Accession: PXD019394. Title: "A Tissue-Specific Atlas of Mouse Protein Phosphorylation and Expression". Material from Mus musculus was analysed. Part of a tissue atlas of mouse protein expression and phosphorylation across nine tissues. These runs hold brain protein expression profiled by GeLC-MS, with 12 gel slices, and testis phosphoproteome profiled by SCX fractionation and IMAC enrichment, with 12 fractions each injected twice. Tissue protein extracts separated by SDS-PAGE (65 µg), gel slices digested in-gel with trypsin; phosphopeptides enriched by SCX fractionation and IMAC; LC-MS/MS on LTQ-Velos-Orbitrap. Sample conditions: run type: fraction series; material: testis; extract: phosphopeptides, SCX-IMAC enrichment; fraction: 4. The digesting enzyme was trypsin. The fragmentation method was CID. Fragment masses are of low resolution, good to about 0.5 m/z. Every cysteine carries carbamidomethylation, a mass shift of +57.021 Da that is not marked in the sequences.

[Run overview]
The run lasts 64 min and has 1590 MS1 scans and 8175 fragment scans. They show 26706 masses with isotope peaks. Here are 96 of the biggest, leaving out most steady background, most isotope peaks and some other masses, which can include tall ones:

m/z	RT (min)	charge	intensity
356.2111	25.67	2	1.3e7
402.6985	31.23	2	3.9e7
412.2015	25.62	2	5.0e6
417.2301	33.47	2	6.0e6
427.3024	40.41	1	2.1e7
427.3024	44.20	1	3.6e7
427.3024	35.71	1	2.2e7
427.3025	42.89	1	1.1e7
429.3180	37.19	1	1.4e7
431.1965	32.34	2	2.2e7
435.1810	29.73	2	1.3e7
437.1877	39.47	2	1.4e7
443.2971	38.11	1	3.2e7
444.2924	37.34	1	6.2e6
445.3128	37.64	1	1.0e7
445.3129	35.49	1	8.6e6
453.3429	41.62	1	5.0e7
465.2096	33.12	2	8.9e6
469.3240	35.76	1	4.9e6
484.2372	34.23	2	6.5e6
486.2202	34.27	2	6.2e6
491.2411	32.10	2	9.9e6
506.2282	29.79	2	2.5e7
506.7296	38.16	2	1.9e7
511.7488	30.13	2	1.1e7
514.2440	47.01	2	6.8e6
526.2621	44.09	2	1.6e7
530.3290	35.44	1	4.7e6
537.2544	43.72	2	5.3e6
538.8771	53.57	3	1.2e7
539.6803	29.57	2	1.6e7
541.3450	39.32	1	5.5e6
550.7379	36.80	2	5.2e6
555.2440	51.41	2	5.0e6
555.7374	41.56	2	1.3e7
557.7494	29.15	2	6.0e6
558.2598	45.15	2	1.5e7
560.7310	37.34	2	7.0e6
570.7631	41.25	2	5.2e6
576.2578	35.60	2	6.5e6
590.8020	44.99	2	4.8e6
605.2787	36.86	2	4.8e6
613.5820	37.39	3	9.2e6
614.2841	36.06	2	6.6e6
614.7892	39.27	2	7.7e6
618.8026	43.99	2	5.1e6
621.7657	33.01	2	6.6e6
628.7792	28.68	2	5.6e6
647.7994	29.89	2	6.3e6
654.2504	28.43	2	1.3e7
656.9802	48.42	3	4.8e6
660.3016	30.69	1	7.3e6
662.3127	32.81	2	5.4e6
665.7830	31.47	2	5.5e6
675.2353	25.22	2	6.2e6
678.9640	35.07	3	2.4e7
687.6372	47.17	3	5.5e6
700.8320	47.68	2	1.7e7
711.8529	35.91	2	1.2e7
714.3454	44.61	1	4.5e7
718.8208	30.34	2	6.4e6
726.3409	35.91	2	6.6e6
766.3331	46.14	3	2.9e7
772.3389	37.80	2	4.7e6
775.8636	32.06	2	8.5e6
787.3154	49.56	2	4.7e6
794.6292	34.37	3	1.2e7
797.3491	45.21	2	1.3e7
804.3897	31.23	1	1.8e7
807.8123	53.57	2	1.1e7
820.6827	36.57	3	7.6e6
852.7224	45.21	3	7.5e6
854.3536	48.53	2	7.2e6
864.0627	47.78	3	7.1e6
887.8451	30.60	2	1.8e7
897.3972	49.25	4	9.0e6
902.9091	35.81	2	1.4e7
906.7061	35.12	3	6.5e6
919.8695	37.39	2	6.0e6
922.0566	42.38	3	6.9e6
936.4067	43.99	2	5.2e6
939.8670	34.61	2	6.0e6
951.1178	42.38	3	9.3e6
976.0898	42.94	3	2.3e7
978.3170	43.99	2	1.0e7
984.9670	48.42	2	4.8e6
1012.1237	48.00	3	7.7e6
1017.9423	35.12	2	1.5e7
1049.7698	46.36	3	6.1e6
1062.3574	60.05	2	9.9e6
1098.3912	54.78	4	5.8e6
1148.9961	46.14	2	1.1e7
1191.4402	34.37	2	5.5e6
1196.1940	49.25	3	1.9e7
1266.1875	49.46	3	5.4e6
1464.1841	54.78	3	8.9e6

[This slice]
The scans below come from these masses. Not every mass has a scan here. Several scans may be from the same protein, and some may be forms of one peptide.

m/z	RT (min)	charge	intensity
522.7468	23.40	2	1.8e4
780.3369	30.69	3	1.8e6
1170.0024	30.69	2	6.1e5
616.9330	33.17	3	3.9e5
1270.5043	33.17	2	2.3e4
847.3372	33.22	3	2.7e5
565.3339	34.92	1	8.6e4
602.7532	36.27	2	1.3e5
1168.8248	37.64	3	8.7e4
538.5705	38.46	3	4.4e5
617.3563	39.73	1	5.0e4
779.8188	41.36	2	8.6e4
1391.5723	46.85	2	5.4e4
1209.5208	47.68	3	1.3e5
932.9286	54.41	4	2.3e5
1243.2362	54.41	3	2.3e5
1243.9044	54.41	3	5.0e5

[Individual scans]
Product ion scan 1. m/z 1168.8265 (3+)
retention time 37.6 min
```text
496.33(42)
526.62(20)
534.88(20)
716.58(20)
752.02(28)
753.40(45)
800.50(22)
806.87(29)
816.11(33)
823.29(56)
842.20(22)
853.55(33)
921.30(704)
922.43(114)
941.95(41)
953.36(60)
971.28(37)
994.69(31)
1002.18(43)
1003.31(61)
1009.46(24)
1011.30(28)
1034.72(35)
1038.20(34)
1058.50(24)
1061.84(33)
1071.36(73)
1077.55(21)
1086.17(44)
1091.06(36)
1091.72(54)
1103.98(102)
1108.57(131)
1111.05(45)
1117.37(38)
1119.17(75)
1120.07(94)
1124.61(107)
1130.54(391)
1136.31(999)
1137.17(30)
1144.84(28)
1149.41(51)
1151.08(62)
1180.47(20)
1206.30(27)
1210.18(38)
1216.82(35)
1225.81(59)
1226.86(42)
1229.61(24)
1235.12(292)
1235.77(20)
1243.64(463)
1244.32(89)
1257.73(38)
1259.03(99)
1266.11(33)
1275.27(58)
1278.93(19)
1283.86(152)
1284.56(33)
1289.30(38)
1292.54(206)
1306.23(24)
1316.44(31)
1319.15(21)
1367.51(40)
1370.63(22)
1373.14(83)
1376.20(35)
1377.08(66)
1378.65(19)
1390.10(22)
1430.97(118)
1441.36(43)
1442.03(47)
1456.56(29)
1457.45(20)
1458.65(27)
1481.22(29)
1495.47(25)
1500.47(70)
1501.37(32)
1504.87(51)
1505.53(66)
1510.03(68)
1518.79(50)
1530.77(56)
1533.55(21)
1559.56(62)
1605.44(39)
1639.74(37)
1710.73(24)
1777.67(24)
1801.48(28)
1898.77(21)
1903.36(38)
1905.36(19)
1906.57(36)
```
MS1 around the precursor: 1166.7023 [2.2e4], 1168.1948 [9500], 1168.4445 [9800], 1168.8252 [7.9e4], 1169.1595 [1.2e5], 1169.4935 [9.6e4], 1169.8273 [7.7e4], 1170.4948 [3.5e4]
Labelled peaks:
496.33 y4
753.40 y6
921.30 y8
922.43 y8 M+1
953.36 b17++
1108.57 y20++
1136.31 p-H3PO4+++
1210.18 y22-H3PO4++
1235.77 y12-H3PO4
1243.64 b23-H3PO4++
1259.03 y22++
1283.86 b23-H2O++
1292.54 b23++ or b24-H3PO4++
1430.97 y25++
1441.36 b26++
1500.47 y13
1501.37 y13 M+1
1530.77 y27++
1777.67 b16
Proposed peptides:
1. VSEEAESQQWDTSKGDQVS(+79.97)QNGLPAEQGS(+79.97)PR | 98%

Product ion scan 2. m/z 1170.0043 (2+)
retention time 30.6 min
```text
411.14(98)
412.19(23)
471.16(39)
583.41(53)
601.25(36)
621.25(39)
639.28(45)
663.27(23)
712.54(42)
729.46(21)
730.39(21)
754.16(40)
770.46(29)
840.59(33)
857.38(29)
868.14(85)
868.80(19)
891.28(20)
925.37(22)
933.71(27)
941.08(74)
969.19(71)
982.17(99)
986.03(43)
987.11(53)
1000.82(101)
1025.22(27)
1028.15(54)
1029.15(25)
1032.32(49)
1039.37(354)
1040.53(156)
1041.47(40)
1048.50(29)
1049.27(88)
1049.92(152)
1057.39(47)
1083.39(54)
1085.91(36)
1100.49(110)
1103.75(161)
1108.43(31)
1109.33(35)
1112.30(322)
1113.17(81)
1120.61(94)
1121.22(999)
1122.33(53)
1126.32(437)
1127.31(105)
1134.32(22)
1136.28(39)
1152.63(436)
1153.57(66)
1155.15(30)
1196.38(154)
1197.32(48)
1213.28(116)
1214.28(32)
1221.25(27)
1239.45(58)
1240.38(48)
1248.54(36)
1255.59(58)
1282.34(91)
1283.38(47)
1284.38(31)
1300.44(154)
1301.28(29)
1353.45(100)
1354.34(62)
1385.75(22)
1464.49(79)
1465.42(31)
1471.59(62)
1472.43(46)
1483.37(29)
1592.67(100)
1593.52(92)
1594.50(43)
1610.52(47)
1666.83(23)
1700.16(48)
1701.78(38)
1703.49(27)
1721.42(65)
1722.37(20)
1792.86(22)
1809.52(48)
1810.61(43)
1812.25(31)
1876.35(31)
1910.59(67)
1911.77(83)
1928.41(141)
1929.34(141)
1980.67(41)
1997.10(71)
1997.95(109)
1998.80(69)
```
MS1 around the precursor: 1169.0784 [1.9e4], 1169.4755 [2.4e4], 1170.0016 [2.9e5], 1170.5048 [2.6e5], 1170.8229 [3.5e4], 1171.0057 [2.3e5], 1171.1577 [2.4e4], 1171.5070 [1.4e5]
Labelled peaks:
411.14 y3
601.25 b5
621.25 y5-H2O
639.28 y5
754.16 y6
770.46 y7-H3PO4
857.38 b7
868.14 y7
982.17 y8
1000.82 y18-H3PO4++
1039.37 y9
1040.53 y9 M+1
1049.92 y18++
1083.39 b9-NH3
1100.49 b9
1108.43 y10-H2O
1109.33 y10-NH3
1121.22 p-H3PO4++
1126.32 y10
1127.31 y10 M+1
1196.38 b10-NH3
1197.32 b10-NH3 M+1
1213.28 b10
1214.28 b10 M+1
1239.45 y11
1240.38 y11 M+1
1255.59 y12-H3PO4
1282.34 b11-H2O
1300.44 b11
1301.28 b11 M+1
1353.45 y12
1354.34 y12 M+1
1464.49 y13-H2O
1471.59 b13
1472.43 b13 M+1
1592.67 y14-H2O
1593.52 y14-H2O M+1
1610.52 y14
1809.52 y16
1810.61 y16 M+1
1910.59 b17-H2O
1997.95 b18-H3PO4
1998.80 b18-H3PO4 M+1
Proposed peptides:
1. IQCQAQQENLSGNNDEVS(+79.97)PK | 99%

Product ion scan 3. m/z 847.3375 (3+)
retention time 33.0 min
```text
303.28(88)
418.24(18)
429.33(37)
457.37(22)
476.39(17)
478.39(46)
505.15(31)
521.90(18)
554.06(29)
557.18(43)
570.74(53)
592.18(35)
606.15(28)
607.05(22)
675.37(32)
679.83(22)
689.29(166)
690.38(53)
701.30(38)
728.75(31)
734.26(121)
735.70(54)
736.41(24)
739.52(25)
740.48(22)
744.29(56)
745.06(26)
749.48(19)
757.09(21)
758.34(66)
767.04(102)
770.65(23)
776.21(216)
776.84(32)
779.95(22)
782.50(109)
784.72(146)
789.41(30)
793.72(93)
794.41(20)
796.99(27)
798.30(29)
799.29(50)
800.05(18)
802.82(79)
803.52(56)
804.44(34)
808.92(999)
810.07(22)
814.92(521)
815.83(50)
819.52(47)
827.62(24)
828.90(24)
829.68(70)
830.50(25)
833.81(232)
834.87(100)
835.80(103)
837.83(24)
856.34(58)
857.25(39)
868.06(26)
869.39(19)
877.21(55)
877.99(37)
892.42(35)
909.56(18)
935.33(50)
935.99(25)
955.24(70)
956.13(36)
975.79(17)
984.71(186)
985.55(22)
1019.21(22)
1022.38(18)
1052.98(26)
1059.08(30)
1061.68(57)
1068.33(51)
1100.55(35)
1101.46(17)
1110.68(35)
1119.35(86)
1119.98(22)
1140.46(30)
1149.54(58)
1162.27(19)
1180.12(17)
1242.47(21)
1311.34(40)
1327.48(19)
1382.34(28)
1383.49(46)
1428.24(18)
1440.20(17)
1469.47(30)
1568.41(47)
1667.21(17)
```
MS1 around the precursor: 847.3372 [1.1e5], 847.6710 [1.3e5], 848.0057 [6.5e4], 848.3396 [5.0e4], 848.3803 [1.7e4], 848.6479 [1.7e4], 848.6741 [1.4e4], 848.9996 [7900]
Labelled peaks:
303.28 y2
418.24 y3
505.15 y4
592.18 y5
689.29 y6
690.38 y6 M+1
734.26 y20-H3PO4+++
744.29 b14-H3PO4++
758.34 y7-H3PO4
767.04 y20+++
784.72 b14-H2O++ or b14-NH3++
793.72 b14++ or b15-H3PO4++
799.29 y14++
814.92 p-H3PO4+++
833.81 b15-H2O++
856.34 y7
857.25 y7 M+1
892.42 y16++
955.24 y8
956.13 y8 M+1
984.71 y18++
1100.55 y20-H3PO4++
1119.35 b20++
1140.46 y10
1149.54 y20++
Proposed peptides:
1. ELYS(+79.97)PSGERDDAGQVS(+79.97)PSSDQR | 98%

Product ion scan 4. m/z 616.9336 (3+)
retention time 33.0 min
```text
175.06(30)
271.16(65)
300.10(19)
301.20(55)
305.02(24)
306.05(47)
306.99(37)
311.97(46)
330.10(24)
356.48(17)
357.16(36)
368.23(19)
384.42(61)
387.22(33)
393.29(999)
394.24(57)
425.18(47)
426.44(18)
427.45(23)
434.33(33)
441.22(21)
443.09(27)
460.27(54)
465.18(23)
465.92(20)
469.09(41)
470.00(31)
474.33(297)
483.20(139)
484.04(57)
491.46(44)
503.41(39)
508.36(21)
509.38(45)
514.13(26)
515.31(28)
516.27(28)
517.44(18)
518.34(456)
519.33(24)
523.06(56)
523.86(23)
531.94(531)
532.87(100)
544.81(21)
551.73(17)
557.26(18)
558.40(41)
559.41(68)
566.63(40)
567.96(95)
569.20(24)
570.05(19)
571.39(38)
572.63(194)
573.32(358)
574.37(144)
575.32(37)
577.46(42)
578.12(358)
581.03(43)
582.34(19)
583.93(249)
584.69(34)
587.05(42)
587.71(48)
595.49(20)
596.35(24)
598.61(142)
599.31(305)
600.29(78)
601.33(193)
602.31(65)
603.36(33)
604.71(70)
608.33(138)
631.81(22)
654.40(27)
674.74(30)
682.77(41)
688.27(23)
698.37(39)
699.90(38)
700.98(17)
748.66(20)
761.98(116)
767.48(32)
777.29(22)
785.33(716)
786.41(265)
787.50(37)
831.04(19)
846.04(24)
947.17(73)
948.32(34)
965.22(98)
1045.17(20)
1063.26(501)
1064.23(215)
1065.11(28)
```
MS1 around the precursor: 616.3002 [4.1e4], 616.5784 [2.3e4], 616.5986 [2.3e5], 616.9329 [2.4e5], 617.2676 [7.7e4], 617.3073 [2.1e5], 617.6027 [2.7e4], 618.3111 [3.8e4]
Labelled peaks:
175.06 y1
393.29 y7++
531.94 b10-H3PO4++ or b9++
583.93 p-H3PO4+++
601.33 y5
682.77 y12++
688.27 y6
785.33 y7
786.41 y7 M+1
965.22 b9-H3PO4
1063.26 b9
1064.23 b9 M+1
Proposed peptides:
1. TS(+79.97)SKESS(+79.97)PVPSPTLDR via the M+1 peak | 40%
2. T(+79.97)SSKESS(+79.97)PVPSPTLDR via the M+1 peak | 30%
3. TSS(+79.97)KESS(+79.97)PVPSPTLDR via the M+1 peak | 15%
4. TSSKES(+79.97)S(+79.97)PVPSPTLDR via the M+1 peak | 5%

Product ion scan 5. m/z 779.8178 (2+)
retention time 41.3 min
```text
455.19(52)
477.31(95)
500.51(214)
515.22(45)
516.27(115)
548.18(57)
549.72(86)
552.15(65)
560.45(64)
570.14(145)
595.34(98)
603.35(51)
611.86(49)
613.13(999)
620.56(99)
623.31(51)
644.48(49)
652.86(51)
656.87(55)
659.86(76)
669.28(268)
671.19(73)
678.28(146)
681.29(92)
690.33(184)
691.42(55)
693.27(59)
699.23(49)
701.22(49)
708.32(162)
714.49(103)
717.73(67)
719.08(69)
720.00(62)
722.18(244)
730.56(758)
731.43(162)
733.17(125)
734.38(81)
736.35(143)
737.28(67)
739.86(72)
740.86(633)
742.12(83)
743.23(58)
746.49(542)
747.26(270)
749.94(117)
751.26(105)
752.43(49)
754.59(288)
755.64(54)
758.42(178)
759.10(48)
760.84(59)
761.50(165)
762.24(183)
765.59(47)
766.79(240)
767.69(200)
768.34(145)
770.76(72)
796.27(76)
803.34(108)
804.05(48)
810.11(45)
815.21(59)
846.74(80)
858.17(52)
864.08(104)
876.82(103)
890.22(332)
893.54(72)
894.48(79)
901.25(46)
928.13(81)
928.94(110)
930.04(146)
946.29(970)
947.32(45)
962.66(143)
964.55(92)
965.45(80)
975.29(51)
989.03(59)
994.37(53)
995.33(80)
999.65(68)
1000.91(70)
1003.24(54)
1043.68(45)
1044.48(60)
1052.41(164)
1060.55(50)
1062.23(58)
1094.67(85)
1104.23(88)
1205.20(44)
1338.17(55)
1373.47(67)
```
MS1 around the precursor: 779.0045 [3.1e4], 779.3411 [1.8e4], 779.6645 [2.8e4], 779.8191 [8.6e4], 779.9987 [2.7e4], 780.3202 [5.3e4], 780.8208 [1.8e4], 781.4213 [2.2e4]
Labelled peaks:
455.19 b4
515.22 y5-H3PO4
552.15 b5-H2O
570.14 b5
613.13 y5
669.28 b6
678.28 y6-H3PO4 or b12-H3PO4++
730.56 p-H3PO4++
770.76 p-H2O++
890.22 y7
946.29 b8
947.32 b8 M+1
1104.23 y9
Proposed peptides:
1. (-17.03)-QELTDVNYPS(+79.97)DKS | 50%
2. (-17.03)-QELTDVNYPSDKS(+79.97) | 50%

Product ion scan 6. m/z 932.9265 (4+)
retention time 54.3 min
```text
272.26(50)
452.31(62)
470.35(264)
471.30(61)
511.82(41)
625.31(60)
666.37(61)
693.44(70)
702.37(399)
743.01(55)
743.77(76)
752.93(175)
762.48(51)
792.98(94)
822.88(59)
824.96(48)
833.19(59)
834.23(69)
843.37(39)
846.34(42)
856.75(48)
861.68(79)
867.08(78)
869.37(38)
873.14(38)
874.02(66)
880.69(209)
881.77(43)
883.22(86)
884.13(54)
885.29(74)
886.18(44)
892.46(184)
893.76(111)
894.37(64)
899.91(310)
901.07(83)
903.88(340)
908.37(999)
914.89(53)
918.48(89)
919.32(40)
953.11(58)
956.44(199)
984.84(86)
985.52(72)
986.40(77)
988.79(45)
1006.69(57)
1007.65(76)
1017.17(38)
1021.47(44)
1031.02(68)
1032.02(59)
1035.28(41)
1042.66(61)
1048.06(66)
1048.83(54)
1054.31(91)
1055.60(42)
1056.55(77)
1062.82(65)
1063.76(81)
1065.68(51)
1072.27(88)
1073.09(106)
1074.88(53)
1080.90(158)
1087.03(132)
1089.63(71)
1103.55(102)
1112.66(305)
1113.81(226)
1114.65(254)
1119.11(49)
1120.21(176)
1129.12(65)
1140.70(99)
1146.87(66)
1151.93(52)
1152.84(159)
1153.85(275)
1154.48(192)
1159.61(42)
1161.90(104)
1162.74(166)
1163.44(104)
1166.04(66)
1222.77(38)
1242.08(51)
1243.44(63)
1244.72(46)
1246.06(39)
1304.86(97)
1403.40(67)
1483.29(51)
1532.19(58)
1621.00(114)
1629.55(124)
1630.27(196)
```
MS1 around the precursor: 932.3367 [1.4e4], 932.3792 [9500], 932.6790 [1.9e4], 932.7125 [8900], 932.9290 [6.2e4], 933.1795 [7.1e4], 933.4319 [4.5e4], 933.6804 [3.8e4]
Labelled peaks:
272.26 y2
452.31 y4-H2O
470.35 y4
471.30 y4 M+1
511.82 y10-H3PO4++
666.37 y6
702.37 y13++
752.93 y14++
843.37 b9
880.69 b18++
899.91 y25-H2O+++
908.37 p-H3PO4++++
914.89 b19-H3PO4++
956.44 b10
984.84 y18++
1042.66 y19++
1063.76 b22-H3PO4++
1103.55 b22-H2O++ or y10-NH3
1112.66 b22++
1120.21 y10
1154.48 b23-NH3++ or b23-H2O++
1162.74 b24-H3PO4++
1163.44 b23++
1304.86 b26++
1403.40 y13
1629.55 b32++ or b33-H3PO4++
Proposed peptides:
1. SQEVTAGGILGPGNHLLDS(+79.97)PSLTPGEDGDS(+79.97)PVPTPR via the M+1 peak | 85%

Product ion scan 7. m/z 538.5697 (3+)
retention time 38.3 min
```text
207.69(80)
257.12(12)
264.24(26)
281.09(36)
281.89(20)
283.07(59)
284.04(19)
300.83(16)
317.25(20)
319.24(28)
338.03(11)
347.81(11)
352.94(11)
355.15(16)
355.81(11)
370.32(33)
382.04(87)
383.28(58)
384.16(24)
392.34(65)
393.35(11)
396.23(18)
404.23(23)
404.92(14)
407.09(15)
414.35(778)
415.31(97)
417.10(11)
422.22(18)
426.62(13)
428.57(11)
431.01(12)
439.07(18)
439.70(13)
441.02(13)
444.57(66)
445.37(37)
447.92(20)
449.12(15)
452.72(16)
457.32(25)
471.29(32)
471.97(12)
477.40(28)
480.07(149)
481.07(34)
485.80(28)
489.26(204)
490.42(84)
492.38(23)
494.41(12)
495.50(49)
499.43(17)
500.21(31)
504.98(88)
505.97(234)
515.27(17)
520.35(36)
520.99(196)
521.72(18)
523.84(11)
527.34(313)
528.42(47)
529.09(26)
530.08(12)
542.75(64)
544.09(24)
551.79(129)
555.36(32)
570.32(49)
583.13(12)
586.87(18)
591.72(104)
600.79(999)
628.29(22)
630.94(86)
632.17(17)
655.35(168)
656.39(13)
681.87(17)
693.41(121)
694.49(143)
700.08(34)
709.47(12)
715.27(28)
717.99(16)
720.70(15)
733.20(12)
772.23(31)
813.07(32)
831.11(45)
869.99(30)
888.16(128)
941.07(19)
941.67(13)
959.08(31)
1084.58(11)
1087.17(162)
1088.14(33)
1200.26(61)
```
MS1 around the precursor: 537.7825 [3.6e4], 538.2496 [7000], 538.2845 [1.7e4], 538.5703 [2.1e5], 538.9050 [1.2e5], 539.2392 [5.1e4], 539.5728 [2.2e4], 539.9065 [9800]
Labelled peaks:
207.69 y4++
392.34 y8++
414.35 y4
415.31 y4 M+1
444.57 b8++
480.07 b9++
492.38 y10++
505.97 p-H3PO4+++
527.34 y5
528.42 y5 M+1
544.09 b10++
551.79 b11-H3PO4++
591.72 b11-H2O++
600.79 b11++
630.94 b5
655.35 y6
656.39 y6 M+1
700.08 b6-H2O
831.11 b7
888.16 b8
959.08 b9
1087.17 b10
1088.14 b10 M+1
1200.26 b11
Proposed peptides:
1. SS(+79.97)SCESLGAQLPAAR | 35%
2. SSS(+79.97)CESLGAQLPAAR | 35%
3. S(+79.97)SSCESLGAQLPAAR | 25%

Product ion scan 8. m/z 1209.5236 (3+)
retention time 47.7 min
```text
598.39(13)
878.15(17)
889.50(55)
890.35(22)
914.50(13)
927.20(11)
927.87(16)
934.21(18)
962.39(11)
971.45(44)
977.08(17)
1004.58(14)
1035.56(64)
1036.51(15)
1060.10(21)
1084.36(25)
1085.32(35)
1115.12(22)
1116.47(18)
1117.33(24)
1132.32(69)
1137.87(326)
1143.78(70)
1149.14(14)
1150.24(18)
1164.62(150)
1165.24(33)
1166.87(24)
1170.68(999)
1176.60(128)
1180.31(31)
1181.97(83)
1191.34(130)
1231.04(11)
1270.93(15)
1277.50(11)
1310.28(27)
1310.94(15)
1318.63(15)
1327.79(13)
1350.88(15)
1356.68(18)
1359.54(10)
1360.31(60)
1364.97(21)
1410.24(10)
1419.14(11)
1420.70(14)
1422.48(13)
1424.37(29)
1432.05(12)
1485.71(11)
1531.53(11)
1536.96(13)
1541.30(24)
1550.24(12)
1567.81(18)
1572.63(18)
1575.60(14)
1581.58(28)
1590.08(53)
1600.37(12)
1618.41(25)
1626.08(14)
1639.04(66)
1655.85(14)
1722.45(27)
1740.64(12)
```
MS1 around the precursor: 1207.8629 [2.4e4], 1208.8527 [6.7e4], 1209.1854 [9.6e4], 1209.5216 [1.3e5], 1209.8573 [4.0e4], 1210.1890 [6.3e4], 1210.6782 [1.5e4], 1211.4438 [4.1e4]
Labelled peaks: none made
Proposed peptides: no peptide assigned

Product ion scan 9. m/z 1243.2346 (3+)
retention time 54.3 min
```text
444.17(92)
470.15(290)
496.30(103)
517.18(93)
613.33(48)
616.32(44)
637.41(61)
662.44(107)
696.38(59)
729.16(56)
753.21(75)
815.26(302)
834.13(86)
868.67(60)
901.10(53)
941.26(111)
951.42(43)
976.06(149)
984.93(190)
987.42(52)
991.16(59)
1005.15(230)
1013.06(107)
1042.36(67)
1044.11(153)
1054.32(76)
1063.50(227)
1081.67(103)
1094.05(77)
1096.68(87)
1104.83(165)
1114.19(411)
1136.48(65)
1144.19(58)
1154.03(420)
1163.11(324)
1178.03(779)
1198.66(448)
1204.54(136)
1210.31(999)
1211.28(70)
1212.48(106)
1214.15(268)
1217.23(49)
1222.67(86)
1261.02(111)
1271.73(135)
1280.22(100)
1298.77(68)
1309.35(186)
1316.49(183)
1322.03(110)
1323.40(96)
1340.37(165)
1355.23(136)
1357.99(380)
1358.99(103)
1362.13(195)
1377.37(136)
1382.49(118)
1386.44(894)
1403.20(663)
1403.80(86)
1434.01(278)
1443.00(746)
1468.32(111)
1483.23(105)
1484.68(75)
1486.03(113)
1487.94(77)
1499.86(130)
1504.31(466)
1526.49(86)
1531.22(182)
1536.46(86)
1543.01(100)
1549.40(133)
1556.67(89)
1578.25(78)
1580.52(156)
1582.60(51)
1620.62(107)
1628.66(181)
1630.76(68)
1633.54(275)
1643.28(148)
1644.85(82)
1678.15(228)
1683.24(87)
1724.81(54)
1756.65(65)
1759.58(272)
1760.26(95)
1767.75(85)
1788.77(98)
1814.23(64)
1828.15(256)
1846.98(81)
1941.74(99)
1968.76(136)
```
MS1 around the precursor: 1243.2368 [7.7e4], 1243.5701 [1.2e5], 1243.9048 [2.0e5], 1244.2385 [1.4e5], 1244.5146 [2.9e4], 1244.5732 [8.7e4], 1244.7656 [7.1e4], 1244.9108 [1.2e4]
Labelled peaks:
470.15 y4
901.10 y17++
984.93 y18++
1005.15 y9
1042.36 y19++
1063.50 b22-H3PO4++
1114.19 b23-H3PO4++
1154.03 b23-H2O++
1163.11 b23++
1210.31 p-H3PO4+++
1214.15 y35+++
1309.35 y24++
1357.99 y25++
1362.13 b27++
1386.44 y26++
1403.20 y13
1434.01 y27-H2O++
1443.00 y27++
1499.86 y28++
1504.31 y14
1531.22 b31-H3PO4++ or b30++
1543.01 y31-H3PO4++
1556.67 y30++
1580.52 b32-H3PO4++ or b31++
1620.62 b32-H2O++
1678.15 b33++
1683.24 y33-H2O++
1756.65 y34++
1759.58 b18
Proposed peptides:
1. SQEVTAGGILGPGNHLLDS(+79.97)PSLTPGEDGDS(+79.97)PVPTPR | 40%
2. SQEVTAGGILGPGNHLLDSPS(+79.97)LTPGEDGDS(+79.97)PVPTPR | 35%
3. SQEVTAGGILGPGNHLLDSPSLT(+79.97)PGEDGDS(+79.97)PVPTPR | 15%

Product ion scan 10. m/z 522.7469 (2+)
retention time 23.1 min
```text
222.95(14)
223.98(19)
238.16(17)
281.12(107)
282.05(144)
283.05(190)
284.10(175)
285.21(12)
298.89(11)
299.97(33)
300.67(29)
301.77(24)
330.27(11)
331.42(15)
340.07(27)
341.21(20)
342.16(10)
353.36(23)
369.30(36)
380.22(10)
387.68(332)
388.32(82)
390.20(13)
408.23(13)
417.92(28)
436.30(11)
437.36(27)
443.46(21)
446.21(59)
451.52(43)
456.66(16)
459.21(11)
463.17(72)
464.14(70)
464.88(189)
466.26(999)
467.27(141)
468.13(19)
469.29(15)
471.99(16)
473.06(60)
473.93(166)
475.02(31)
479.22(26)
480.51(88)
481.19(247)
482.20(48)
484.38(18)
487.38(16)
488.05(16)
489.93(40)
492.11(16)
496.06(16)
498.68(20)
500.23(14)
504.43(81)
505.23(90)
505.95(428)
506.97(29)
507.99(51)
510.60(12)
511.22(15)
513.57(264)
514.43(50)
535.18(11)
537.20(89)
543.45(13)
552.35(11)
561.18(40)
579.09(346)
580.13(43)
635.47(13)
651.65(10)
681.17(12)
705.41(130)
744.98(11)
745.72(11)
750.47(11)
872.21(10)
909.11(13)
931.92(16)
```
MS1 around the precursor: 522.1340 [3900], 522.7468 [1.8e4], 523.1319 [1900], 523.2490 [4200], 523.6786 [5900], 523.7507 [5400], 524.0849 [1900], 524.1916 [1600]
Labelled peaks:
340.07 b3
353.36 y7++
369.30 y3
387.68 y8-H3PO4++
466.26 y4
467.27 y4 M+1
473.93 p-H3PO4++
481.19 b6-H3PO4
482.20 b6-H3PO4 M+1
507.99 b5
513.57 p-H2O++
537.20 y5
561.18 b6-H2O
579.09 b6
580.13 b6 M+1
705.41 y7
Proposed peptides:
1. ATS(+79.97)PAAPPPR | 98%

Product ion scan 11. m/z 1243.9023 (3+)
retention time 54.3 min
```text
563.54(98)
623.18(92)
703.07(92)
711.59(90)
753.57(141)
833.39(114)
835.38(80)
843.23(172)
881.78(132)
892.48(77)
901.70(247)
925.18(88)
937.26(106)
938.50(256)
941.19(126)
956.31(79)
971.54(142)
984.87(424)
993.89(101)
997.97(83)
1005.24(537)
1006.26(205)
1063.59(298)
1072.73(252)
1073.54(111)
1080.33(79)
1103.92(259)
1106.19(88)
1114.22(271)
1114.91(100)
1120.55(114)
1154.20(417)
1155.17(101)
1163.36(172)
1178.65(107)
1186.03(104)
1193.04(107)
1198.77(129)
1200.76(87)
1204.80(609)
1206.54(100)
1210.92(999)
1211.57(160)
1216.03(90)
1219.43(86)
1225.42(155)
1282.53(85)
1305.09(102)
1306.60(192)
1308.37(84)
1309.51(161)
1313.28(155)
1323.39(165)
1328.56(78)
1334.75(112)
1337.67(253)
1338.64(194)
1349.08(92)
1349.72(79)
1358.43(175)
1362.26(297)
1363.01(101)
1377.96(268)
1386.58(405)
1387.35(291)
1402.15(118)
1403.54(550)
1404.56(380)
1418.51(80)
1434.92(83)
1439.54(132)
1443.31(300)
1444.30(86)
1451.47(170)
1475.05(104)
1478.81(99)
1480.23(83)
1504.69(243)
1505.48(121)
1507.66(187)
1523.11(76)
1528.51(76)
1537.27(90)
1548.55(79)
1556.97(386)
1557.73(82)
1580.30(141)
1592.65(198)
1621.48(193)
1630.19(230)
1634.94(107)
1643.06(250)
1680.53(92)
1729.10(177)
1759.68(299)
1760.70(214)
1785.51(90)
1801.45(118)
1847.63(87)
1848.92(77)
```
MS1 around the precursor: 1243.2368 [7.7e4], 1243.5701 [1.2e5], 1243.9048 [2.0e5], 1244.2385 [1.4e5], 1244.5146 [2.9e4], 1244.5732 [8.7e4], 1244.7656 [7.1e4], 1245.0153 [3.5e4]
Labelled peaks:
833.39 y7
843.23 b9
956.31 b10
984.87 y18++
1005.24 y9
1006.26 y9 M+1
1063.59 b22-H3PO4++
1114.22 b23-H3PO4++
1120.55 y10
1154.20 b23-H2O++
1163.36 b23++
1210.92 p-H3PO4+++
1211.57 b24++
1306.60 y12
1309.51 y24++
1313.28 b27-H3PO4++
1337.67 y26-H3PO4++
1362.26 b27++
1386.58 y26++
1403.54 y13
1404.56 y13 M+1
1418.51 b15
1443.31 y27++
1504.69 y14
1528.51 y29++
1556.97 y30++
1580.30 b31++
1759.68 b18
1760.70 b18 M+1
Proposed peptides:
1. SQEVTAGGILGPGNHLLDS(+79.97)PSLTPGEDGDS(+79.97)PVPTPR via the M+2 peak | 50%
2. SQEVTAGGILGPGNHLLDS(+79.97)PSLTPGEDGDSPVPT(+79.97)PR via the M+2 peak | 25%
3. SQEVTAGGILGPGNHLLDSPS(+79.97)LTPGEDGDS(+79.97)PVPTPR via the M+2 peak | 10%
4. SQEVTAGGILGPGNHLLDSPS(+79.97)LTPGEDGDSPVPT(+79.97)PR via the M+2 peak | 5%

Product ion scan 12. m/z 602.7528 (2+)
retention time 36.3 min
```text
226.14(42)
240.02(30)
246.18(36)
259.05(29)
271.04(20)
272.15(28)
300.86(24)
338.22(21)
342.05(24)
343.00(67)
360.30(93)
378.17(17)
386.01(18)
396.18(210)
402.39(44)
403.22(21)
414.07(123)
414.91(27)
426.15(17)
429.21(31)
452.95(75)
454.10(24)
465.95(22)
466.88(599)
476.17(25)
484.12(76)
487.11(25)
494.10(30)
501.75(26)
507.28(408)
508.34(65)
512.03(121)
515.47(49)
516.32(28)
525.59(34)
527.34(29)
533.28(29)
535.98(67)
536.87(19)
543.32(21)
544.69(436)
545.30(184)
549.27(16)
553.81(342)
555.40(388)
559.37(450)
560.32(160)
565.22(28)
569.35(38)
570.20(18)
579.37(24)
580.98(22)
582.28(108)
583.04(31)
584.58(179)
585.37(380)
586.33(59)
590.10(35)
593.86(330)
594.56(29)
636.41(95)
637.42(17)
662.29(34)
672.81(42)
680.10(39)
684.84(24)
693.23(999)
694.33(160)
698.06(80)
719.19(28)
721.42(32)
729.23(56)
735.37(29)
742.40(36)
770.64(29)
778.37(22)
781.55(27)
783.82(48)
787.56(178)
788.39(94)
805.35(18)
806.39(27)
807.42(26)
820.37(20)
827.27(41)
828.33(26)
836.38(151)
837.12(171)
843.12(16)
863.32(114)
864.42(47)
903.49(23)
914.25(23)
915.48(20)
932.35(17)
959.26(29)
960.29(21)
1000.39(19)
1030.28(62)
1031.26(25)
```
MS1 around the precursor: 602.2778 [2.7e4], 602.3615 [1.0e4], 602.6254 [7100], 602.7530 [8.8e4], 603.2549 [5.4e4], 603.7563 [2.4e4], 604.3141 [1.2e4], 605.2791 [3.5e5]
Labelled peaks:
246.18 y2
360.30 y3
414.07 b5-H3PO4
414.91 b5-H3PO4 M+1
466.88 y9-H3PO4++
494.10 b5-H2O
507.28 y4
508.34 y4 M+1
512.03 b5
553.81 p-H3PO4++
559.37 y10++
593.86 p-H2O++
636.41 y5
637.42 y5 M+1
680.10 b7-H2O
693.23 y6
694.33 y6 M+1
698.06 b7
806.39 y7
827.27 b8-H2O
828.33 b8-H2O M+1
863.32 y8
864.42 y8 M+1
959.26 b9
960.29 b9 M+1
Proposed peptides:
1. SSS(+79.97)GLGEFNAR | 80%
2. SS(+79.97)SGLGEFNAR | 10%
3. S(+79.97)SSGLGEFNAR | 10%

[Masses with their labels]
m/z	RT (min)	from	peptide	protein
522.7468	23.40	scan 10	ATS(+79.97)PAAPPPR	Synm
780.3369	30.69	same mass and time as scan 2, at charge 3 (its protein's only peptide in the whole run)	IQCQAQQENLSGNNDEVS(+79.97)PK	Atr (rests on one peptide)
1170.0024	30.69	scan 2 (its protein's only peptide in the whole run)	IQCQAQQENLSGNNDEVS(+79.97)PK	Atr (rests on one peptide)
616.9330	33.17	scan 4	TS(+79.97)SKESS(+79.97)PVPSPTLDR via the M+1 peak (site uncertain)	Sptbn1
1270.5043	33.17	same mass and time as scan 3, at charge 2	ELYS(+79.97)PSGERDDAGQVS(+79.97)PSSDQR	Synm
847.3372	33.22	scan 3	ELYS(+79.97)PSGERDDAGQVS(+79.97)PSSDQR	Synm
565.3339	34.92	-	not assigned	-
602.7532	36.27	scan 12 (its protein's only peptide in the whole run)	SSS(+79.97)GLGEFNAR (site uncertain)	Rab11fip4 (rests on one peptide)
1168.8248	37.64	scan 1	VSEEAESQQWDTSKGDQVS(+79.97)QNGLPAEQGS(+79.97)PR	Sptbn1
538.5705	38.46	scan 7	SS(+79.97)SCESLGAQLPAAR (site uncertain)	Mtmr2
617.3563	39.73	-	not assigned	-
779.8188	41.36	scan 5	(-17.03)-QELTDVNYPS(+79.97)DKS (site uncertain)	Sirt1
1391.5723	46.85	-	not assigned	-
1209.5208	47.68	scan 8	not assigned	-
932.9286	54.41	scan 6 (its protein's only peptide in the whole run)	SQEVTAGGILGPGNHLLDS(+79.97)PSLTPGEDGDS(+79.97)PVPTPR via the M+1 peak	Chd8 (rests on one peptide)
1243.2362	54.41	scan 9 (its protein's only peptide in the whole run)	SQEVTAGGILGPGNHLLDS(+79.97)PSLTPGEDGDS(+79.97)PVPTPR (site uncertain)	Chd8 (rests on one peptide)
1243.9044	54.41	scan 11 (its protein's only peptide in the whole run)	SQEVTAGGILGPGNHLLDS(+79.97)PSLTPGEDGDS(+79.97)PVPTPR via the M+2 peak (site uncertain)	Chd8 (rests on one peptide)

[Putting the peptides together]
- Scans 1 and 4: 2 peptides of Spectrin beta chain, non-erythrocytic 1 (Sptbn1, Q62261). These scans cover residues 2109-2139 and 2158-2173 of its 2363 residues.
- Scans 3 and 10: 2 peptides of Synemin (Synm, Q70IV5). These scans cover residues 170-179 and 1072-1093 of its 1561 residues.